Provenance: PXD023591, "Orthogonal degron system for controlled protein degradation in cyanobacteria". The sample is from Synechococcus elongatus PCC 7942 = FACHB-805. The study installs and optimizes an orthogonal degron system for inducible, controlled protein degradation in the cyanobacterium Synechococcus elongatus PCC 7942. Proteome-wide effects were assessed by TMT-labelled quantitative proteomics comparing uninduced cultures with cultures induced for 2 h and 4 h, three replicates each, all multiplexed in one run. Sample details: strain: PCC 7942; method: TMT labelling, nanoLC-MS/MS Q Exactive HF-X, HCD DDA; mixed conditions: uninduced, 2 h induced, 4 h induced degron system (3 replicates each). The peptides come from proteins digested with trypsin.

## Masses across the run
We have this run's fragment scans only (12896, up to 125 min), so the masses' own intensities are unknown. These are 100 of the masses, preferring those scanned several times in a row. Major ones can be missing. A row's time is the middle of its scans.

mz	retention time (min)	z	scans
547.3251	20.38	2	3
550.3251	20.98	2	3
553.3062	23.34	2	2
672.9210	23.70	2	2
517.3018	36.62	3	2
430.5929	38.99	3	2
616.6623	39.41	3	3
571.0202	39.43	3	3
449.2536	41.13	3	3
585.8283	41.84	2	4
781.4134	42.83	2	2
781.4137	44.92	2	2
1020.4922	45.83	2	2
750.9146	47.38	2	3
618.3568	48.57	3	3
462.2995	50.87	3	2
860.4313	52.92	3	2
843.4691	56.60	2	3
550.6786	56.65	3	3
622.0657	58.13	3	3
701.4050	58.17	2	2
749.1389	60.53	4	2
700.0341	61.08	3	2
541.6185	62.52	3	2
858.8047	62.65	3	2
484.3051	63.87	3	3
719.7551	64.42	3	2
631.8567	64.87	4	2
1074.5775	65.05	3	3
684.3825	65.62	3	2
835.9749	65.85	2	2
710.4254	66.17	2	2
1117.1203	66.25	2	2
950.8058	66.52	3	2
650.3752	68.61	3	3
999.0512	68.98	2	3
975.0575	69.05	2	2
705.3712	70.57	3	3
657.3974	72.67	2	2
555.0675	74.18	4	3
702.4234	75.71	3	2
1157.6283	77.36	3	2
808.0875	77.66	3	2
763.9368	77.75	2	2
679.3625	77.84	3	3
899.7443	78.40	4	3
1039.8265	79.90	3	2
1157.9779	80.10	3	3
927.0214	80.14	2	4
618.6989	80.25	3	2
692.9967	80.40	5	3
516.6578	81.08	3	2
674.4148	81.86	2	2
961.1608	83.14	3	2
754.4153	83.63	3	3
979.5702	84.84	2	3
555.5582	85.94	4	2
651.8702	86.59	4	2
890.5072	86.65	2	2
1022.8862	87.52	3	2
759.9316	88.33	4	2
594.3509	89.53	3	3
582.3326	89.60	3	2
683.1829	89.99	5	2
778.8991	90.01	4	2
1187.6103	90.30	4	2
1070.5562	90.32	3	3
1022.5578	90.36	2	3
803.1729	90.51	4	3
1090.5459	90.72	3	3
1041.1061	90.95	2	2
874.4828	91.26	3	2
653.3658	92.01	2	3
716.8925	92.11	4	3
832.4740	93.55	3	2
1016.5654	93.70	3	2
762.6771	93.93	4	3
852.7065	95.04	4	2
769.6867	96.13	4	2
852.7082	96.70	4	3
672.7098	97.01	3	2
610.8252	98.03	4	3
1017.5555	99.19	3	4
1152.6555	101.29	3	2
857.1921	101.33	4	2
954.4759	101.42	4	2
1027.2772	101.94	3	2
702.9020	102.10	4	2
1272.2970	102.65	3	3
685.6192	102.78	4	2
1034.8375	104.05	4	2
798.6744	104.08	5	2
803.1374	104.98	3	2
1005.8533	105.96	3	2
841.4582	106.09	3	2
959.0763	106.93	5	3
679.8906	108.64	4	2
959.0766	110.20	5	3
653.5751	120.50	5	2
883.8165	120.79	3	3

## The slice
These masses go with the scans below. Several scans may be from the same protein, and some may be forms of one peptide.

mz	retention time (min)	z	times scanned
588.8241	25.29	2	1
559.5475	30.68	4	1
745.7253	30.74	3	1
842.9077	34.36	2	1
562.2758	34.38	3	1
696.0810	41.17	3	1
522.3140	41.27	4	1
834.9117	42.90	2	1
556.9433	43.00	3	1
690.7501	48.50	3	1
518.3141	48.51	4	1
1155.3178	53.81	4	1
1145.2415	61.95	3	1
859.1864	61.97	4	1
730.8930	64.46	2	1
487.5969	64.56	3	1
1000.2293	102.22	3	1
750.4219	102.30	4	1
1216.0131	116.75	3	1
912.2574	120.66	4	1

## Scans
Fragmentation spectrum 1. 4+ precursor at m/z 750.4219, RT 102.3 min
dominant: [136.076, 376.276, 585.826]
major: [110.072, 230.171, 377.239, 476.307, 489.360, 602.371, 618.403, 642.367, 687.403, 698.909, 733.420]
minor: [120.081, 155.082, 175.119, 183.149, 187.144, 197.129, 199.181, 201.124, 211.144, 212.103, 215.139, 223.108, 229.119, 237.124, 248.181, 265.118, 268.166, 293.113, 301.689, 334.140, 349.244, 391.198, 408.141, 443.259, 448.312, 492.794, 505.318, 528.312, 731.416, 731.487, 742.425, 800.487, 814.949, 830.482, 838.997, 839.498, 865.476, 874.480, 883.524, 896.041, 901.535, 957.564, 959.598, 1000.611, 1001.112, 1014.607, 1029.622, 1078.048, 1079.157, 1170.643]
Fragment assignments: 136.076 Y immonium, 201.124 LS internal, 229.119 DL internal, 230.171 tag ion, 237.124 YT-CO internal, 265.118 YT internal, 293.113 YE internal, 376.276 y1, 408.141 YED internal, 443.259 b6^2, 489.360 y2, 492.794 b7^2, 528.312 b8^2, 585.826 b9^2, 618.403 y3, 642.367 b10^2, 698.909 b11^2, 731.487 y4, 733.420 b12-H2O^2, 742.425 b12^2, 814.949 b13-H2O^2, 865.476 b14-H2O^2, 874.480 b14^2, 959.598 y6, 1078.048 b17^2, 1170.643 b9
Candidate: (+229.16)-RAQVNSVADLLSYTYEDLLEIK(+229.16)
Match confidence: very high, 99%
From: DNA-directed RNA polymerase subunit alpha (rpoA, Q31L30)

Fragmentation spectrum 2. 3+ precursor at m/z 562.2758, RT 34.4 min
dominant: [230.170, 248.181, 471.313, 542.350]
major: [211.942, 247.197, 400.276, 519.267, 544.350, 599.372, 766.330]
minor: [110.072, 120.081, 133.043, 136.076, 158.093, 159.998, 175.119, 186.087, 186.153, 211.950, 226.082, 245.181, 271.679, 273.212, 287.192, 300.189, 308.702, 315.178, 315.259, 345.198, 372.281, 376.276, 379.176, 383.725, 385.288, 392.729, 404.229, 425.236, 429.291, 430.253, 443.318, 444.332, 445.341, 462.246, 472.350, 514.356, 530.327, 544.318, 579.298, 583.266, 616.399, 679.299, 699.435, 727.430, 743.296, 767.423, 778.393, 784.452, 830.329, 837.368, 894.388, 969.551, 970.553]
Fragment assignments: 120.081 F immonium, 133.043 C(cam) immonium, 158.093 y1-NH3, 175.119 y1, 230.170 tag ion, 287.192 b1, 315.178 y3-CH4SO, 372.281 a2, 379.176 y3, 400.276 b2, 443.318 a3, 462.246 y4-CH4SO, 471.313 b3, 514.356 a4, 519.267 y5-CH4SO, 542.350 b4, 583.266 y5, 599.372 b5, 679.299 y6-CH4SO, 699.435 a6, 727.430 b6, 743.296 y6, 766.330 y7-CH4SO, 767.423 b7-NH3, 784.452 b7, 830.329 y7, 837.368 y8-CH4SO, 894.388 y9-CH4SO
Candidate: (+229.16)-GIAAGQGASC(+57.02)GFGM(+15.99)R
Match confidence: very high, 99%
From: Large ribosomal subunit protein uL15 (rplO, P31160)

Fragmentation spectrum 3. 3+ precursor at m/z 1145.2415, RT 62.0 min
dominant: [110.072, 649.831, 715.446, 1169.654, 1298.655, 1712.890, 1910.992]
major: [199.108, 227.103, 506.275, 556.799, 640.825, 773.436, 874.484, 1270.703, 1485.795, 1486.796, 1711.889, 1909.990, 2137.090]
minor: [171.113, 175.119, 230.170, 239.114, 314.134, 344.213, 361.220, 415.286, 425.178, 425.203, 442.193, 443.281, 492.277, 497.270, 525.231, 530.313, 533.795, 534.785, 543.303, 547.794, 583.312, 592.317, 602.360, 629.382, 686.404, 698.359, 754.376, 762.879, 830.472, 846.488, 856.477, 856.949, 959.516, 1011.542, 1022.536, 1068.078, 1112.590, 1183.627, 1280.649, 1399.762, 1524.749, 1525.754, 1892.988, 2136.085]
Fragment assignments: 110.072 H immonium, 171.113 PT-CO internal, 175.119 y1, 199.108 PT internal, 227.103 PE internal, 230.170 tag ion, 239.114 TH internal, 314.134 PES internal, 344.213 b1, 361.220 y3, 415.286 a2, 425.178 HTAD internal, 425.203 PEPT internal, 442.193 PESQ internal, 443.281 b2, 497.270 b8-H2O^2, 506.275 b8^2, 530.313 b3, 547.794 b9-H2O^2, 556.799 b9^2, 583.312 b10-H2O^2, 592.317 b10^2, 602.360 y5, 629.382 b4, 640.825 b11-H2O^2, 649.831 b11^2, 686.404 b5, 698.359 b12^2, 715.446 y6, 762.879 b13^2, 773.436 b6, 830.472 y7, 846.488 a7, 856.477 b7-H2O, 874.484 b7, 959.516 y8, 1011.542 b8, 1112.590 b9, 1169.654 y10, 1183.627 b10, 1270.703 y11, 1298.655 b11, 1485.795 y13, 1486.796 y13 13C, 1524.749 b13, 1525.754 b13 13C, 1711.889 y15, 1712.890 y15 13C, 1909.990 y17, 1910.992 y17 13C, 2136.085 y19, 2137.090 y19 13C
Candidate: (+229.16)-NVSVGSTHTADPEPTPESQTPIEDLQLSVR
Match confidence: very high, 99%
From: DNA-directed RNA polymerase subunit alpha (rpoA, Q31L30)

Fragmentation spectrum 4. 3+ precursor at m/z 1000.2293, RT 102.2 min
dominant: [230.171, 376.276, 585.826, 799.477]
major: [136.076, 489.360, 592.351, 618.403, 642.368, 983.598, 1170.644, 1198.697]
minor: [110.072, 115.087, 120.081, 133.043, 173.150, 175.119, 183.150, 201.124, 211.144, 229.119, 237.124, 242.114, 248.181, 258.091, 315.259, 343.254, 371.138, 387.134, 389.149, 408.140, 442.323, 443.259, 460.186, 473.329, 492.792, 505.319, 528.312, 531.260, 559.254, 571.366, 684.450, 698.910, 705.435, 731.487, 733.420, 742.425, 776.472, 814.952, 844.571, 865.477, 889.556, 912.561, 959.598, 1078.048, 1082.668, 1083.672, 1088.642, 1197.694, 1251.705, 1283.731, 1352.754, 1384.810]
Same neutral mass as scan 1, at another charge and at about the same time. The peaks in common include that scan's b11^2, b12^2, b17^2, y1, y2, y3, y4 and y6.
Fragment assignments: 136.076 Y immonium, 201.124 LS internal, 229.119 DL internal, 230.171 tag ion, 376.276 y1, 408.140 YED internal, 443.259 b6^2, 489.360 y2, 492.792 b7^2, 528.312 b8^2, 585.826 b9^2, 618.403 y3, 642.368 b10^2, 698.910 b11^2, 731.487 y4, 733.420 b12-H2O^2, 742.425 b12^2, 814.952 b13-H2O^2, 844.571 y5, 865.477 b14-H2O^2, 959.598 y6, 1078.048 b17^2, 1088.642 y7, 1170.644 b9, 1251.705 y8, 1283.731 b10, 1352.754 y9
Candidate: (+229.16)-RAQVNSVADLLSYTYEDLLEIK(+229.16)
Match confidence: very high, 99%
From: DNA-directed RNA polymerase subunit alpha (rpoA, Q31L30)
Looks chimeric with: (+229.16)-LVEIDIAVDPC(+57.02)EGTNLC(+57.02)AYGQPGSM(+15.99)AVLAISEK(+229.16), 4+, precursor 999.51. Ions: 442.323 b2, 505.319 y2, 571.366 b3, 592.351 y3, 684.450 b4, 705.435 y4, 776.472 y5, 799.477 b5, 889.556 y6, 912.561 b6, 983.598 b7, 1082.668 b8, 1197.694 b9

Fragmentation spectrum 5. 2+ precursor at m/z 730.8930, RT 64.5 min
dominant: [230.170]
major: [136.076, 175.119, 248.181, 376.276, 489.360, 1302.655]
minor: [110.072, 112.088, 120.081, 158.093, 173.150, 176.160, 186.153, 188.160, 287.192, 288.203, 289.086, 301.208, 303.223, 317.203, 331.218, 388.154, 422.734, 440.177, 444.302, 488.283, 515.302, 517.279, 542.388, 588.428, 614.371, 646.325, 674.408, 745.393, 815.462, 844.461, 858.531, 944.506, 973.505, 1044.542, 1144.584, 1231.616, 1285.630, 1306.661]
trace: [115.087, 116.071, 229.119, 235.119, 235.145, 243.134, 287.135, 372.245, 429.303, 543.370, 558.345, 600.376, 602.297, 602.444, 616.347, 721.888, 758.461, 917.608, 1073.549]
Fragment assignments: 112.088 R-NH3 immonium, 158.093 y1-NH3, 175.119 y1, 230.170 tag ion, 287.135 y2-NH3, 317.203 b1, 488.283 y4, 517.279 b3, 646.325 b4, 721.888 precursor-H2O^2, 745.393 b5, 815.462 y7, 844.461 b6, 944.506 y8, 973.505 b7, 1044.542 b8, 1073.549 y9, 1144.584 y10
Candidate: (+229.16)-SAEEVVEALER
Match confidence: very high, 99%
From: DNA-directed RNA polymerase subunit alpha (rpoA, Q31L30)

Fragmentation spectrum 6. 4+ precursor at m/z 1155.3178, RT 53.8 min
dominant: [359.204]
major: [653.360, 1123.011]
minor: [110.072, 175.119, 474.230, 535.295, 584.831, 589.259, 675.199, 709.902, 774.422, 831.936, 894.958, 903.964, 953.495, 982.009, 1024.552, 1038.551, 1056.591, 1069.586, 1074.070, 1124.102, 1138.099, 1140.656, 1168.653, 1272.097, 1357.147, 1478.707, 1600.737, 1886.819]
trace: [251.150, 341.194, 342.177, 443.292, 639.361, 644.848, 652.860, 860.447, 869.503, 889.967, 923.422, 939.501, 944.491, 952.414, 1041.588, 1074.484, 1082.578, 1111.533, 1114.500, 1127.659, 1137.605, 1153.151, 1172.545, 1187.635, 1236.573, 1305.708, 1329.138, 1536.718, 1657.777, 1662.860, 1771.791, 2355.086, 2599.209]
Fragment assignments: 110.072 H immonium, 175.119 y1, 251.150 HL internal, 341.194 y3-H2O, 342.177 y3-NH3, 359.204 y3, 443.292 b2, 474.230 y4, 535.295 b8^2, 584.831 b9^2, 589.259 y5, 644.848 b10-NH3^2, 653.360 b10^2, 709.902 b11^2, 774.422 b12^2, 831.936 b13^2, 860.447 b14^2, 869.503 b6, 894.958 b15-H2O^2, 903.964 b15^2, 923.422 y16^2, 944.491 b16-H2O^2, 953.495 b16^2, 982.009 b17^2, 1038.551 b18^2, 1041.588 a8, 1069.586 b8, 1074.070 b19^2, 1074.484 y20^2, 1114.500 y21-NH3^2, 1123.011 y21^2, 1138.099 b20^2, 1140.656 a9, 1168.653 b9, 1172.545 y22^2, 1187.635 b21^2, 1236.573 y23^2, 1272.097 y24^2, 1305.708 b10, 1357.147 y26^2, 1478.707 y29^2, 1600.737 y31^2, 1662.860 b13
Candidate: (+229.16)-GRPTVEAEVHLEDGSVGLAQVPSGASTGTFEAHELRDDDPSR
Match confidence: high, 90%

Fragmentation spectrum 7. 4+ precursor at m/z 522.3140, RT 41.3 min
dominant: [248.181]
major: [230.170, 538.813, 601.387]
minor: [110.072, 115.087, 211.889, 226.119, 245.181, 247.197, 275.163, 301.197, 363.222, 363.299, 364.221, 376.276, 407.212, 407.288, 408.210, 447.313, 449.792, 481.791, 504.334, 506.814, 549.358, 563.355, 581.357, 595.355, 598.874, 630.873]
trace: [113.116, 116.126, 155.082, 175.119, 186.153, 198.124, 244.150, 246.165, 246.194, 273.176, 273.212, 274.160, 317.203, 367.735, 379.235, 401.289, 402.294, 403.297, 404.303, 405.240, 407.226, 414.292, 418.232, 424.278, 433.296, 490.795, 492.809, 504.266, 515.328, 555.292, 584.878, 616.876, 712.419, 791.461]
Fragment assignments: 226.119 PGA internal, 230.170 tag ion, 301.197 y4^2, 367.735 b2^2, 376.276 y1, 405.240 y6-NH3^2, 424.278 b3^2, 447.313 y2, 481.791 b4^2, 504.334 y3, 538.813 b5^2, 595.355 b6^2, 601.387 y4, 630.873 b7^2, 712.419 y5-NH3
Candidate: (+229.16)-M(+15.99)K(+229.16)LDNLAPQPGAK(+229.16)
Match confidence: very high, 99%
From: Large ribosomal subunit protein uL15 (rplO, P31160)

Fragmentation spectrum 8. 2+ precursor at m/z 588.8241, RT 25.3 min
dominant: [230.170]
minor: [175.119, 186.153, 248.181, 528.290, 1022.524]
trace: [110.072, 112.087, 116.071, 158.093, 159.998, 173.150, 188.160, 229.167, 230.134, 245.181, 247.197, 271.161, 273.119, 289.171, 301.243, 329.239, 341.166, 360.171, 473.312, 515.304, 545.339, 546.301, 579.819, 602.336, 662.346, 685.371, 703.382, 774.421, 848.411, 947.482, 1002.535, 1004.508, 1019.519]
Fragment assignments: 112.087 R-NH3 immonium, 158.093 y1-NH3, 175.119 y1, 230.170 tag ion, 273.119 y2-NH3, 301.243 a1, 329.239 b1, 515.304 b3, 579.819 precursor-H2O^2, 602.336 b4, 662.346 y6, 685.371 b5-H2O, 703.382 b5, 774.421 b6, 848.411 y8, 1002.535 b8
Candidate: (+229.16)-VGESTAIDR
Match confidence: very high, 99%
From: DNA-directed RNA polymerase subunit alpha (rpoA, Q31L30)

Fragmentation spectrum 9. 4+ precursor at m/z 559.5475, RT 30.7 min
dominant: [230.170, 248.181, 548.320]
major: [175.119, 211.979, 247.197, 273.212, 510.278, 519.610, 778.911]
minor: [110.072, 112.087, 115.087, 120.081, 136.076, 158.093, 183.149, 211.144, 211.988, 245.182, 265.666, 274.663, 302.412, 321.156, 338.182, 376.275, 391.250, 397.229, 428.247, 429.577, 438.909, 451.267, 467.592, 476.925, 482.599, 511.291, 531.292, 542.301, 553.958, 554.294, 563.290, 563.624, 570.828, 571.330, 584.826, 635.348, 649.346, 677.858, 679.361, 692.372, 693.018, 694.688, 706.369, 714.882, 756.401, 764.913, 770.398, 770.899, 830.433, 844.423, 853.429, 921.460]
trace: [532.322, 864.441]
Fragment assignments: 112.087 R-NH3 immonium, 120.081 F immonium, 136.076 Y immonium, 158.093 y1-NH3, 175.119 y1, 183.149 PL-CO internal, 211.144 PL internal, 230.170 tag ion, 265.666 b3^2, 274.663 y4^2, 321.156 y2-NH3, 338.182 y2, 438.909 b10^3, 451.267 y3, 476.925 b12^3, 511.291 b8-NH3^2, 519.610 b13^3, 531.292 y4-NH3, 548.320 y4, 563.290 b14^3, 563.624 b14^3 13C, 584.826 b9-NH3^2, 649.346 b10-NH3^2, 677.858 b11-NH3^2, 679.361 y5, 706.369 b12-NH3^2, 714.882 b12^2, 770.398 b13-NH3^2, 770.899 b13-NH3^2 13C, 778.911 b13^2, 844.423 b14^2, 853.429 y15^2, 864.441 y7, 921.460 y8
Candidate: (+229.16)-SGRPTRPGFEGGQMPLYR
Match confidence: very high, 99%
From: Large ribosomal subunit protein uL15 (rplO, P31160)

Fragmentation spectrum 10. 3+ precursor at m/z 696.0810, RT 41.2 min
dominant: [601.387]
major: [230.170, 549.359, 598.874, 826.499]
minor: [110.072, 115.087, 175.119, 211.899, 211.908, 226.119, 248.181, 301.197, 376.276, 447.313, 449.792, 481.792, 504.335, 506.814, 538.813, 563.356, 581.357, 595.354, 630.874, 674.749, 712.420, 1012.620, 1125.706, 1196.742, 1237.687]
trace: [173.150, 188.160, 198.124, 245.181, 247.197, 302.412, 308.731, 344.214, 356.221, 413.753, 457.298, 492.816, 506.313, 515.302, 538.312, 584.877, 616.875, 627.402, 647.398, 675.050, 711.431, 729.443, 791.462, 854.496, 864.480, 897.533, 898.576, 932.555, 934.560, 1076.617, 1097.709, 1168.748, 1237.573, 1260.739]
The same neutral mass as scan 7, at another charge and at about the same time. Recurring here: that scan's b5^2, b6^2, b7^2, y1, y2, y3, y4 and y4^2.
Fragment assignments: 226.119 PGA internal, 230.170 tag ion, 301.197 y4^2, 376.276 y1, 413.753 y6^2, 447.313 y2, 481.792 b4^2, 504.335 y3, 538.813 b5^2, 595.354 b6^2, 601.387 y4, 630.874 b7^2, 674.749 precursor-CH4SO^3, 712.420 y5-NH3, 729.443 y5, 826.499 y6, 897.533 y7, 898.576 b4-CH4SO, 1012.620 b5-CH4SO, 1076.617 b5, 1125.706 b6-CH4SO, 1196.742 b7-CH4SO, 1260.739 b7
Candidate: (+229.16)-M(+15.99)K(+229.16)LDNLAPQPGAK(+229.16)
Match confidence: very high, 99%
From: Large ribosomal subunit protein uL15 (rplO, P31160)

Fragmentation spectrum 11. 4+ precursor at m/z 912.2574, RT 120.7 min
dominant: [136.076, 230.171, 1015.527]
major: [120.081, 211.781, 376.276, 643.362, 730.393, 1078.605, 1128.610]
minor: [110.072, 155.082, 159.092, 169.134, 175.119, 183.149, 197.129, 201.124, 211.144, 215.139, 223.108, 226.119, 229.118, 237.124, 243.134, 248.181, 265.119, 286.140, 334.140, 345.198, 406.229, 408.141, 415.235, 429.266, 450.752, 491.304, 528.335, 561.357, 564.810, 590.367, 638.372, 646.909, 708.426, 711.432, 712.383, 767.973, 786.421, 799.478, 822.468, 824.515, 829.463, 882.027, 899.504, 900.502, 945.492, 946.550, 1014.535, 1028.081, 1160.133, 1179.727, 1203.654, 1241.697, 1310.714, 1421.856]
Fragment assignments: 120.081 F immonium, 136.076 Y immonium, 201.124 LS internal, 215.139 LE-CO internal, 229.118 DL internal, 230.171 tag ion, 237.124 YT-CO internal, 243.134 LE internal, 265.119 YT internal, 286.140 VAD internal, 376.276 y1, 408.141 YED internal, 429.266 b2, 528.335 b3, 561.357 y3, 590.367 y6^2, 646.909 y7^2, 708.426 y4, 711.432 y8^2, 712.383 b5-NH3, 767.973 y9^2, 822.468 y5, 824.515 y10^2, 882.027 y11^2, 946.550 y12^2, 1014.535 b8, 1028.081 y13^2, 1078.605 y14^2, 1160.133 y15^2, 1179.727 y6, 1203.654 y16^2, 1310.714 b11-NH3, 1421.856 y8
Candidate: (+229.16)-AQVNSVADLLSYTYEDLLEIK(+229.16)NFGQK(+229.16)
Match confidence: very high, 99%
From: DNA-directed RNA polymerase subunit alpha (rpoA, Q31L30)

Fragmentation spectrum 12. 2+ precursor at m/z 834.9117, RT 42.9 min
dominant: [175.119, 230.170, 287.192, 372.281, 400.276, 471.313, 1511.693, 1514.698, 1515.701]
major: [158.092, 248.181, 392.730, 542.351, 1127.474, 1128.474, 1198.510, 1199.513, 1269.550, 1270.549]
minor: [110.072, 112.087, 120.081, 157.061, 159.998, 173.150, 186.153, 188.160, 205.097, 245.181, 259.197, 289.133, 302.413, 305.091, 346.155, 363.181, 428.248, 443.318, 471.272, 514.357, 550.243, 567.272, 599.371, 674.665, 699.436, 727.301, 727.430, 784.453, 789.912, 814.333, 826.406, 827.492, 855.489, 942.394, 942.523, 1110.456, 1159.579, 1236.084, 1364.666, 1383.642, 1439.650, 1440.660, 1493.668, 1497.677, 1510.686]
Against scan 2, the neutral mass is about 16.00 Da lighter. Recurring here: that scan's b1, b2, b3, b4, b5, b6, b7 and y1. Moved by the same mass: scan 2's y3 to 363.181, y5 to 567.272, y6 to 727.301, y7 to 814.333.
Fragment assignments: 112.087 R-NH3 immonium, 120.081 F immonium, 158.092 y1-NH3, 175.119 y1, 205.097 GF internal, 230.170 tag ion, 259.197 a1, 287.192 b1, 289.133 y2-NH3, 305.091 SC(+57.02)G internal, 346.155 y3-NH3, 363.181 y3, 372.281 a2, 400.276 b2, 443.318 a3, 471.313 b3, 514.357 a4, 542.351 b4, 550.243 y5-NH3, 567.272 y5, 599.371 b5, 699.436 a6, 727.301 y6, 727.430 b6, 784.453 b7, 814.333 y7, 826.406 precursor-NH3^2, 827.492 a8, 855.489 b8, 942.394 y9, 942.523 b9, 1110.456 y11-NH3, 1127.474 y11, 1128.474 y11 13C, 1159.579 b11, 1198.510 y12, 1199.513 y12 13C, 1269.550 y13
Candidate: (+229.16)-GIAAGQGASC(+57.02)GFGMR
Match confidence: very high, 99%
From: Large ribosomal subunit protein uL15 (rplO, P31160)

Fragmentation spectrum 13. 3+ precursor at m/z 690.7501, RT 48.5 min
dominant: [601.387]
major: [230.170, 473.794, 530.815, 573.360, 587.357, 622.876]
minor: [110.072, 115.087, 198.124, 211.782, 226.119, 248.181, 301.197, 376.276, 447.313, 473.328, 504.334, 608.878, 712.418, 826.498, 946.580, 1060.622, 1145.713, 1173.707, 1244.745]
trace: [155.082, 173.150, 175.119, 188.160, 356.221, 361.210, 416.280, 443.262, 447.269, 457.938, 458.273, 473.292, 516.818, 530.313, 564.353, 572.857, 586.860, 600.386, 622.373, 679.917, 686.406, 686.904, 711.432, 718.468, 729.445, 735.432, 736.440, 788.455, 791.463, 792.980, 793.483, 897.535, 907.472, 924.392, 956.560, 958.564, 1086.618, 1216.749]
Compared with scan 10, this peptide measures about 15.99 Da lighter. The peaks in common include scan 10's y1, y2, y3, y4, y4^2, y5, y6 and y7. Moved by the same mass, divided by the ion's charge: that scan's b4^2 to 473.794, b5 to 1060.622, b5^2 to 530.815, b6^2 to 587.357, b7 to 1244.745.
Fragment assignments: 155.082 PG internal, 198.124 PQ-CO internal, 226.119 PQ internal, 230.170 tag ion, 301.197 y4^2, 361.210 b1, 376.276 y1, 416.280 b3^2, 447.313 y2, 473.794 b4^2, 504.334 y3, 530.815 b5^2, 587.357 b6^2, 601.387 y4, 622.876 b7^2, 712.418 y5-NH3, 718.468 b2, 729.445 y5, 735.432 b9^2, 826.498 y6, 897.535 y7, 946.580 b4, 1060.622 b5, 1145.713 a6, 1173.707 b6, 1216.749 a7, 1244.745 b7
Candidate: (+229.16)-MK(+229.16)LDNLAPQPGAK(+229.16)
Match confidence: very high, 99%
From: Large ribosomal subunit protein uL15 (rplO, P31160)

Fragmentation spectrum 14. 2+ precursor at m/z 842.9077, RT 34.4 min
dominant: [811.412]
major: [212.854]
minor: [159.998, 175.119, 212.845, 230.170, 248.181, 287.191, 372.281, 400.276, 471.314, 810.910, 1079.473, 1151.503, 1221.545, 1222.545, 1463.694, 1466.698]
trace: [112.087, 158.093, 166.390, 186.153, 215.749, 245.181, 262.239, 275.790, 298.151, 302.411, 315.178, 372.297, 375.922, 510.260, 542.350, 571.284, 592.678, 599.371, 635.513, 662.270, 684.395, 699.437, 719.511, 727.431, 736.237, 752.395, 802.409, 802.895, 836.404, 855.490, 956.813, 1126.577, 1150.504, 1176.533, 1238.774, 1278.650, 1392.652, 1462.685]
Same neutral mass as scan 2, at another charge and at about the same time. The peaks in common include scan 2's b1, b2, b3, b4, b5, b6 and y1.
Fragment assignments: 112.087 R-NH3 immonium, 158.093 y1-NH3, 175.119 y1, 230.170 tag ion, 287.191 b1, 315.178 y3-CH4SO, 372.281 a2, 400.276 b2, 471.314 b3, 542.350 b4, 599.371 b5, 699.437 a6, 727.431 b6, 810.910 precursor-CH4SO^2, 855.490 b8, 1079.473 y11-CH4SO, 1150.504 y12-CH4SO, 1221.545 y13-CH4SO, 1222.545 y13-CH4SO 13C
Candidate: (+229.16)-GIAAGQGASC(+57.02)GFGM(+15.99)R
Match confidence: very high, 99%
From: Large ribosomal subunit protein uL15 (rplO, P31160)

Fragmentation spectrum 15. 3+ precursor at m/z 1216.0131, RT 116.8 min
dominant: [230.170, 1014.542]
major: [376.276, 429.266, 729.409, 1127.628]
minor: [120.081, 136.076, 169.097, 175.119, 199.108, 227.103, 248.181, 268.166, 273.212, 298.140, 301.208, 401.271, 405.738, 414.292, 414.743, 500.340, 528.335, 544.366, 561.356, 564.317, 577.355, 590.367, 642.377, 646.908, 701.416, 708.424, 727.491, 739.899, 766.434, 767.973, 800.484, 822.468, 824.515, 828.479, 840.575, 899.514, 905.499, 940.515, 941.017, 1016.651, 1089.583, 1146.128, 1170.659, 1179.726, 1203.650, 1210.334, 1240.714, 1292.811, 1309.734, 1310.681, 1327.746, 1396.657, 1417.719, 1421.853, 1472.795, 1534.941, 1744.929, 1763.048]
Same neutral mass as scan 11, at another charge, but 4 min earlier. Recurring here: scan 11's y5, y6, y6^2, y7^2, y8, y9^2, y10^2 and y16^2.
Fragment assignments: 120.081 F immonium, 136.076 Y immonium, 230.170 tag ion, 273.212 a1, 301.208 b1, 376.276 y1, 401.271 a2, 429.266 b2, 500.340 a3, 528.335 b3, 561.356 y3, 590.367 y6^2, 642.377 b4, 646.908 y7^2, 701.416 a5, 708.424 y4, 729.409 b5, 767.973 y9^2, 800.484 a6, 822.468 y5, 824.515 y10^2, 828.479 b6, 899.514 b7, 1014.542 b8, 1127.628 b9, 1179.726 y6, 1203.650 y16^2, 1210.334 precursor-NH3^3, 1240.714 b10, 1292.811 y7, 1309.734 b11-H2O, 1327.746 b11, 1421.853 y8, 1472.795 b12-H2O, 1534.941 y9, 1763.048 y11
Candidate: (+229.16)-AQVNSVADLLSYTYEDLLEIK(+229.16)NFGQK(+229.16)
Match confidence: very high, 99%
From: DNA-directed RNA polymerase subunit alpha (rpoA, Q31L30)

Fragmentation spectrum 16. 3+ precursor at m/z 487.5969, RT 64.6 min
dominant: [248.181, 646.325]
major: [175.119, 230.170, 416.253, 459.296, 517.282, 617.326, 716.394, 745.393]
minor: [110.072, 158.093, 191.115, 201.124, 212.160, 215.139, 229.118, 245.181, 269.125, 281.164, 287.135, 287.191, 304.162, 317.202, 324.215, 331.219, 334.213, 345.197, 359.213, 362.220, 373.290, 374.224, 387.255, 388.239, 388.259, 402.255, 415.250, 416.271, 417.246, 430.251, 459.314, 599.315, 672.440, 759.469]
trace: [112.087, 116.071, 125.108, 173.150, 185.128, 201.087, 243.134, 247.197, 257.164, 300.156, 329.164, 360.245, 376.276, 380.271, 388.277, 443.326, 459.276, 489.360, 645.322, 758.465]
The same neutral mass as scan 5, in a different charge state and at about the same time. Recurring here: scan 5's b1, b3, b4, b5 and y1.
Fragment assignments: 112.087 R-NH3 immonium, 158.093 y1-NH3, 175.119 y1, 185.128 AL internal, 201.087 AE internal, 201.124 EV-CO internal, 215.139 LE-CO internal, 229.118 EV internal, 230.170 tag ion, 243.134 LE internal, 287.135 y2-NH3, 300.156 VEA internal, 304.162 y2, 317.202 b1, 360.245 a2, 388.239 b2, 417.246 y3, 517.282 b3, 599.315 y5-H2O, 617.326 y5, 646.325 b4, 716.394 y6, 745.393 b5
Candidate: (+229.16)-SAEEVVEALER
Match confidence: very high, 99%
From: DNA-directed RNA polymerase subunit alpha (rpoA, Q31L30)

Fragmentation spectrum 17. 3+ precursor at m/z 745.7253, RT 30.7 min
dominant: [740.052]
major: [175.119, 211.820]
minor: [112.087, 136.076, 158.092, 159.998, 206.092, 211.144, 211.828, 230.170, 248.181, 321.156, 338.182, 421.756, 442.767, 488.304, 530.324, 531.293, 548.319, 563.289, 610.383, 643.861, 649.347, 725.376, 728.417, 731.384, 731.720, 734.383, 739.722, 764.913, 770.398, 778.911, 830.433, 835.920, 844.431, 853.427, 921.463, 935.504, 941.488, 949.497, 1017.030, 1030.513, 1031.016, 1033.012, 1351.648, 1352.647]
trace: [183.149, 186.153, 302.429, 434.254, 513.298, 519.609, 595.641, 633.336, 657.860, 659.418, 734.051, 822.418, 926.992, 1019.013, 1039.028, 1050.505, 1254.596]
Same neutral mass as scan 9, in a different charge state and at about the same time. The peaks in common include that scan's b13^2, b14^2, y1, y2, y4, y8 and y15^2.
Fragment assignments: 112.087 R-NH3 immonium, 136.076 Y immonium, 158.092 y1-NH3, 175.119 y1, 183.149 PL-CO internal, 211.144 PL internal, 230.170 tag ion, 321.156 y2-NH3, 338.182 y2, 434.254 b6-NH3^2, 442.767 b6^2, 513.298 b3-NH3, 530.324 b3, 531.293 y4-NH3, 548.319 y4, 649.347 b10-NH3^2, 657.860 b10^2, 739.722 precursor-H2O^3, 740.052 precursor-NH3^3, 770.398 b13-NH3^2, 778.911 b13^2, 835.920 b14-NH3^2, 844.431 b14^2, 853.427 y15^2, 921.463 y8, 949.497 b16^2, 1050.505 y9, 1254.596 y11, 1351.648 y12, 1352.647 y12 13C
Candidate: (+229.16)-SGRPTRPGFEGGQMPLYR
Match confidence: very high, 99%
From: Large ribosomal subunit protein uL15 (rplO, P31160)

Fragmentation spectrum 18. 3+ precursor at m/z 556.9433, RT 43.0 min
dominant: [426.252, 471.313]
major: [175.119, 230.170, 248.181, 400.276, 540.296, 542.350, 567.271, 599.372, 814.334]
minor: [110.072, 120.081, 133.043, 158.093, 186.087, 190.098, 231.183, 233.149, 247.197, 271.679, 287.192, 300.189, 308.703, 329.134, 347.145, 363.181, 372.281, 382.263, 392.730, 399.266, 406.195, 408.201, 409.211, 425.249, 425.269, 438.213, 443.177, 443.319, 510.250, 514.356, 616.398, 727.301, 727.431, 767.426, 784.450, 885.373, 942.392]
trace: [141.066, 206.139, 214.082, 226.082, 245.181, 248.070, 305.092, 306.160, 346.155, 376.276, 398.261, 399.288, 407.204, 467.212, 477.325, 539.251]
The same neutral mass as scan 12, at another charge and at about the same time. Shared peaks include that scan's b6, b7, y1, y3, y5, y6, y7 and y9.
Fragment assignments: 120.081 F immonium, 133.043 C(cam) immonium, 158.093 y1-NH3, 175.119 y1, 186.087 GQ internal, 230.170 tag ion, 248.070 SC(+57.02) internal, 287.192 b1, 305.092 SC(+57.02)G internal, 306.160 y2, 346.155 y3-NH3, 363.181 y3, 372.281 a2, 382.263 b2-H2O, 400.276 b2, 443.319 a3, 471.313 b3, 510.250 y4, 514.356 a4, 542.350 b4, 567.271 y5, 599.372 b5, 727.301 y6, 727.431 b6, 767.426 b7-NH3, 784.450 b7, 814.334 y7, 885.373 y8, 942.392 y9
Candidate: (+229.16)-GIAAGQGASC(+57.02)GFGMR
Match confidence: very high, 99%
From: Large ribosomal subunit protein uL15 (rplO, P31160)

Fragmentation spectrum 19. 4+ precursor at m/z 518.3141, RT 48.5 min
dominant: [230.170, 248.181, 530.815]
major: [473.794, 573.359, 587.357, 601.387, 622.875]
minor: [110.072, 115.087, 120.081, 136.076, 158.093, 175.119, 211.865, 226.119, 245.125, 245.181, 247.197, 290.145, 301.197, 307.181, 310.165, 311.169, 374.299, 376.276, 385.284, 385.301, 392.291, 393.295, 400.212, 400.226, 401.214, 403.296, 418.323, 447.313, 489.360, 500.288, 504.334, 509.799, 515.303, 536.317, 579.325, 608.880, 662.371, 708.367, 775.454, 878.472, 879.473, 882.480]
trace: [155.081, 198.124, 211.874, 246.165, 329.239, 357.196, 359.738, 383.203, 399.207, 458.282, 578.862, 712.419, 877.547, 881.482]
Same neutral mass as scan 13, in a different charge state and at about the same time. Shared peaks include scan 13's b5^2, b6^2, b7^2, y1, y2, y3, y4 and y4^2.
Fragment assignments: 226.119 PGA internal, 230.170 tag ion, 301.197 y4^2, 359.738 b2^2, 376.276 y1, 447.313 y2, 473.794 b4^2, 504.334 y3, 530.815 b5^2, 587.357 b6^2, 601.387 y4, 622.875 b7^2, 712.419 y5-NH3
Candidate: (+229.16)-MK(+229.16)LDNLAPQPGAK(+229.16)
Match confidence: very high, 99%
From: Large ribosomal subunit protein uL15 (rplO, P31160)
Looks chimeric with: (+229.16)-VEGFLSR, 2+, precursor 518.80. Ions: 175.119 y1, 458.282 b2, 515.303 b3, 579.325 y5, 662.371 b4, 708.367 y6, 775.454 b5

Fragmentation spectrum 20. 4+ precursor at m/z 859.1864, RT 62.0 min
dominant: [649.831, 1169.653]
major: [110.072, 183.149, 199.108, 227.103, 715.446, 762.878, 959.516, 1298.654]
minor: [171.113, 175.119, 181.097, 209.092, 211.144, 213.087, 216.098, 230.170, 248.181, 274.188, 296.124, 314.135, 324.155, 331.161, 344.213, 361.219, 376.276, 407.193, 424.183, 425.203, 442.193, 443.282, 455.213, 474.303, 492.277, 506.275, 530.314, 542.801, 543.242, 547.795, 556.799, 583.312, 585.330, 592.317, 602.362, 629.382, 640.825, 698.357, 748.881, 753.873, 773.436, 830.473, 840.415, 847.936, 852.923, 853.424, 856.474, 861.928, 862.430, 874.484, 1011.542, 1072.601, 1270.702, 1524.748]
The same neutral mass as scan 3, in a different charge state and at about the same time. Shared peaks include that scan's y1, y3, y5, y6, y7, y8, y10 and y11.
Fragment assignments: 110.072 H immonium, 171.113 PT-CO internal, 175.119 y1, 181.097 PT-H2O internal, 183.149 PI-CO internal, 199.108 PT internal, 209.092 PE-H2O internal, 211.144 PI internal, 213.087 DP internal, 216.098 SQ internal, 227.103 PE internal, 230.170 tag ion, 274.188 y2, 296.124 PES-H2O internal, 314.135 PES internal, 324.155 PEP internal, 331.161 SVGS internal, 344.213 b1, 361.219 y3, 425.203 PEPT internal, 442.193 PESQ internal, 443.282 b2, 455.213 PIED internal, 474.303 y4, 506.275 b8^2, 530.314 b3, 543.242 PESQT internal, 547.795 b9-H2O^2, 556.799 b9^2, 583.312 b10-H2O^2, 585.330 y10^2, 592.317 b10^2, 602.362 y5, 629.382 b4, 640.825 b11-H2O^2, 649.831 b11^2, 698.357 b12^2, 715.446 y6, 753.873 b13-H2O^2, 762.878 b13^2, 773.436 b6, 830.473 y7, 847.936 y15-NH3^2, 852.923 b15-H2O^2, 853.424 b15-H2O^2 13C, 856.474 b7-H2O, 861.928 b15^2, 862.430 b15^2 13C, 874.484 b7, 959.516 y8, 1011.542 b8, 1072.601 y9, 1169.653 y10, 1270.702 y11, 1298.654 b11, 1524.748 b13
Candidate: (+229.16)-NVSVGSTHTADPEPTPESQTPIEDLQLSVR
Match confidence: very high, 99%
From: DNA-directed RNA polymerase subunit alpha (rpoA, Q31L30)

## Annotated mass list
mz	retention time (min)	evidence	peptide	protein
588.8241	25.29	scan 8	(+229.16)-VGESTAIDR	rpoA
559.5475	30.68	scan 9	(+229.16)-SGRPTRPGFEGGQMPLYR	rplO
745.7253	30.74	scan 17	(+229.16)-SGRPTRPGFEGGQMPLYR	rplO
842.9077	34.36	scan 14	(+229.16)-GIAAGQGASC(+57.02)GFGM(+15.99)R	rplO
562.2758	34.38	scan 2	(+229.16)-GIAAGQGASC(+57.02)GFGM(+15.99)R	rplO
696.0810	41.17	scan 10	(+229.16)-M(+15.99)K(+229.16)LDNLAPQPGAK(+229.16)	rplO
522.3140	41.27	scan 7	(+229.16)-M(+15.99)K(+229.16)LDNLAPQPGAK(+229.16)	rplO
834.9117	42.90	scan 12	(+229.16)-GIAAGQGASC(+57.02)GFGMR	rplO
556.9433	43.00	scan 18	(+229.16)-GIAAGQGASC(+57.02)GFGMR	rplO
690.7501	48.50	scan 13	(+229.16)-MK(+229.16)LDNLAPQPGAK(+229.16)	rplO
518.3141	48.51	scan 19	(+229.16)-MK(+229.16)LDNLAPQPGAK(+229.16)	rplO
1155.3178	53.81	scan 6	(+229.16)-GRPTVEAEVHLEDGSVGLAQVPSGASTGTFEAHELRDDDPSR	-
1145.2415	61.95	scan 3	(+229.16)-NVSVGSTHTADPEPTPESQTPIEDLQLSVR	rpoA
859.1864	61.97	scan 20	(+229.16)-NVSVGSTHTADPEPTPESQTPIEDLQLSVR	rpoA
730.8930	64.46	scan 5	(+229.16)-SAEEVVEALER	rpoA
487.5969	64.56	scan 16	(+229.16)-SAEEVVEALER	rpoA
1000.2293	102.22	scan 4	(+229.16)-RAQVNSVADLLSYTYEDLLEIK(+229.16)	rpoA
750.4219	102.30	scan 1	(+229.16)-RAQVNSVADLLSYTYEDLLEIK(+229.16)	rpoA
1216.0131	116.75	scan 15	(+229.16)-AQVNSVADLLSYTYEDLLEIK(+229.16)NFGQK(+229.16)	rpoA
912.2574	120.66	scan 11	(+229.16)-AQVNSVADLLSYTYEDLLEIK(+229.16)NFGQK(+229.16)	rpoA

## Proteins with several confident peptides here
- Scans 1, 3, 4, 5, 8, 11, 15, 16 and 20: 5 peptides of DNA-directed RNA polymerase subunit alpha (rpoA, Q31L30). These scans cover residues 184-192, 225-254 and 261-298 of its 309 residues.
- Scans 2, 7, 9, 10, 12, 13, 14, 17, 18 and 19: 3 peptides of Large ribosomal subunit protein uL15 (rplO, P31160). These scans cover residues 1-13, 22-36 and 42-59 of its 147 residues.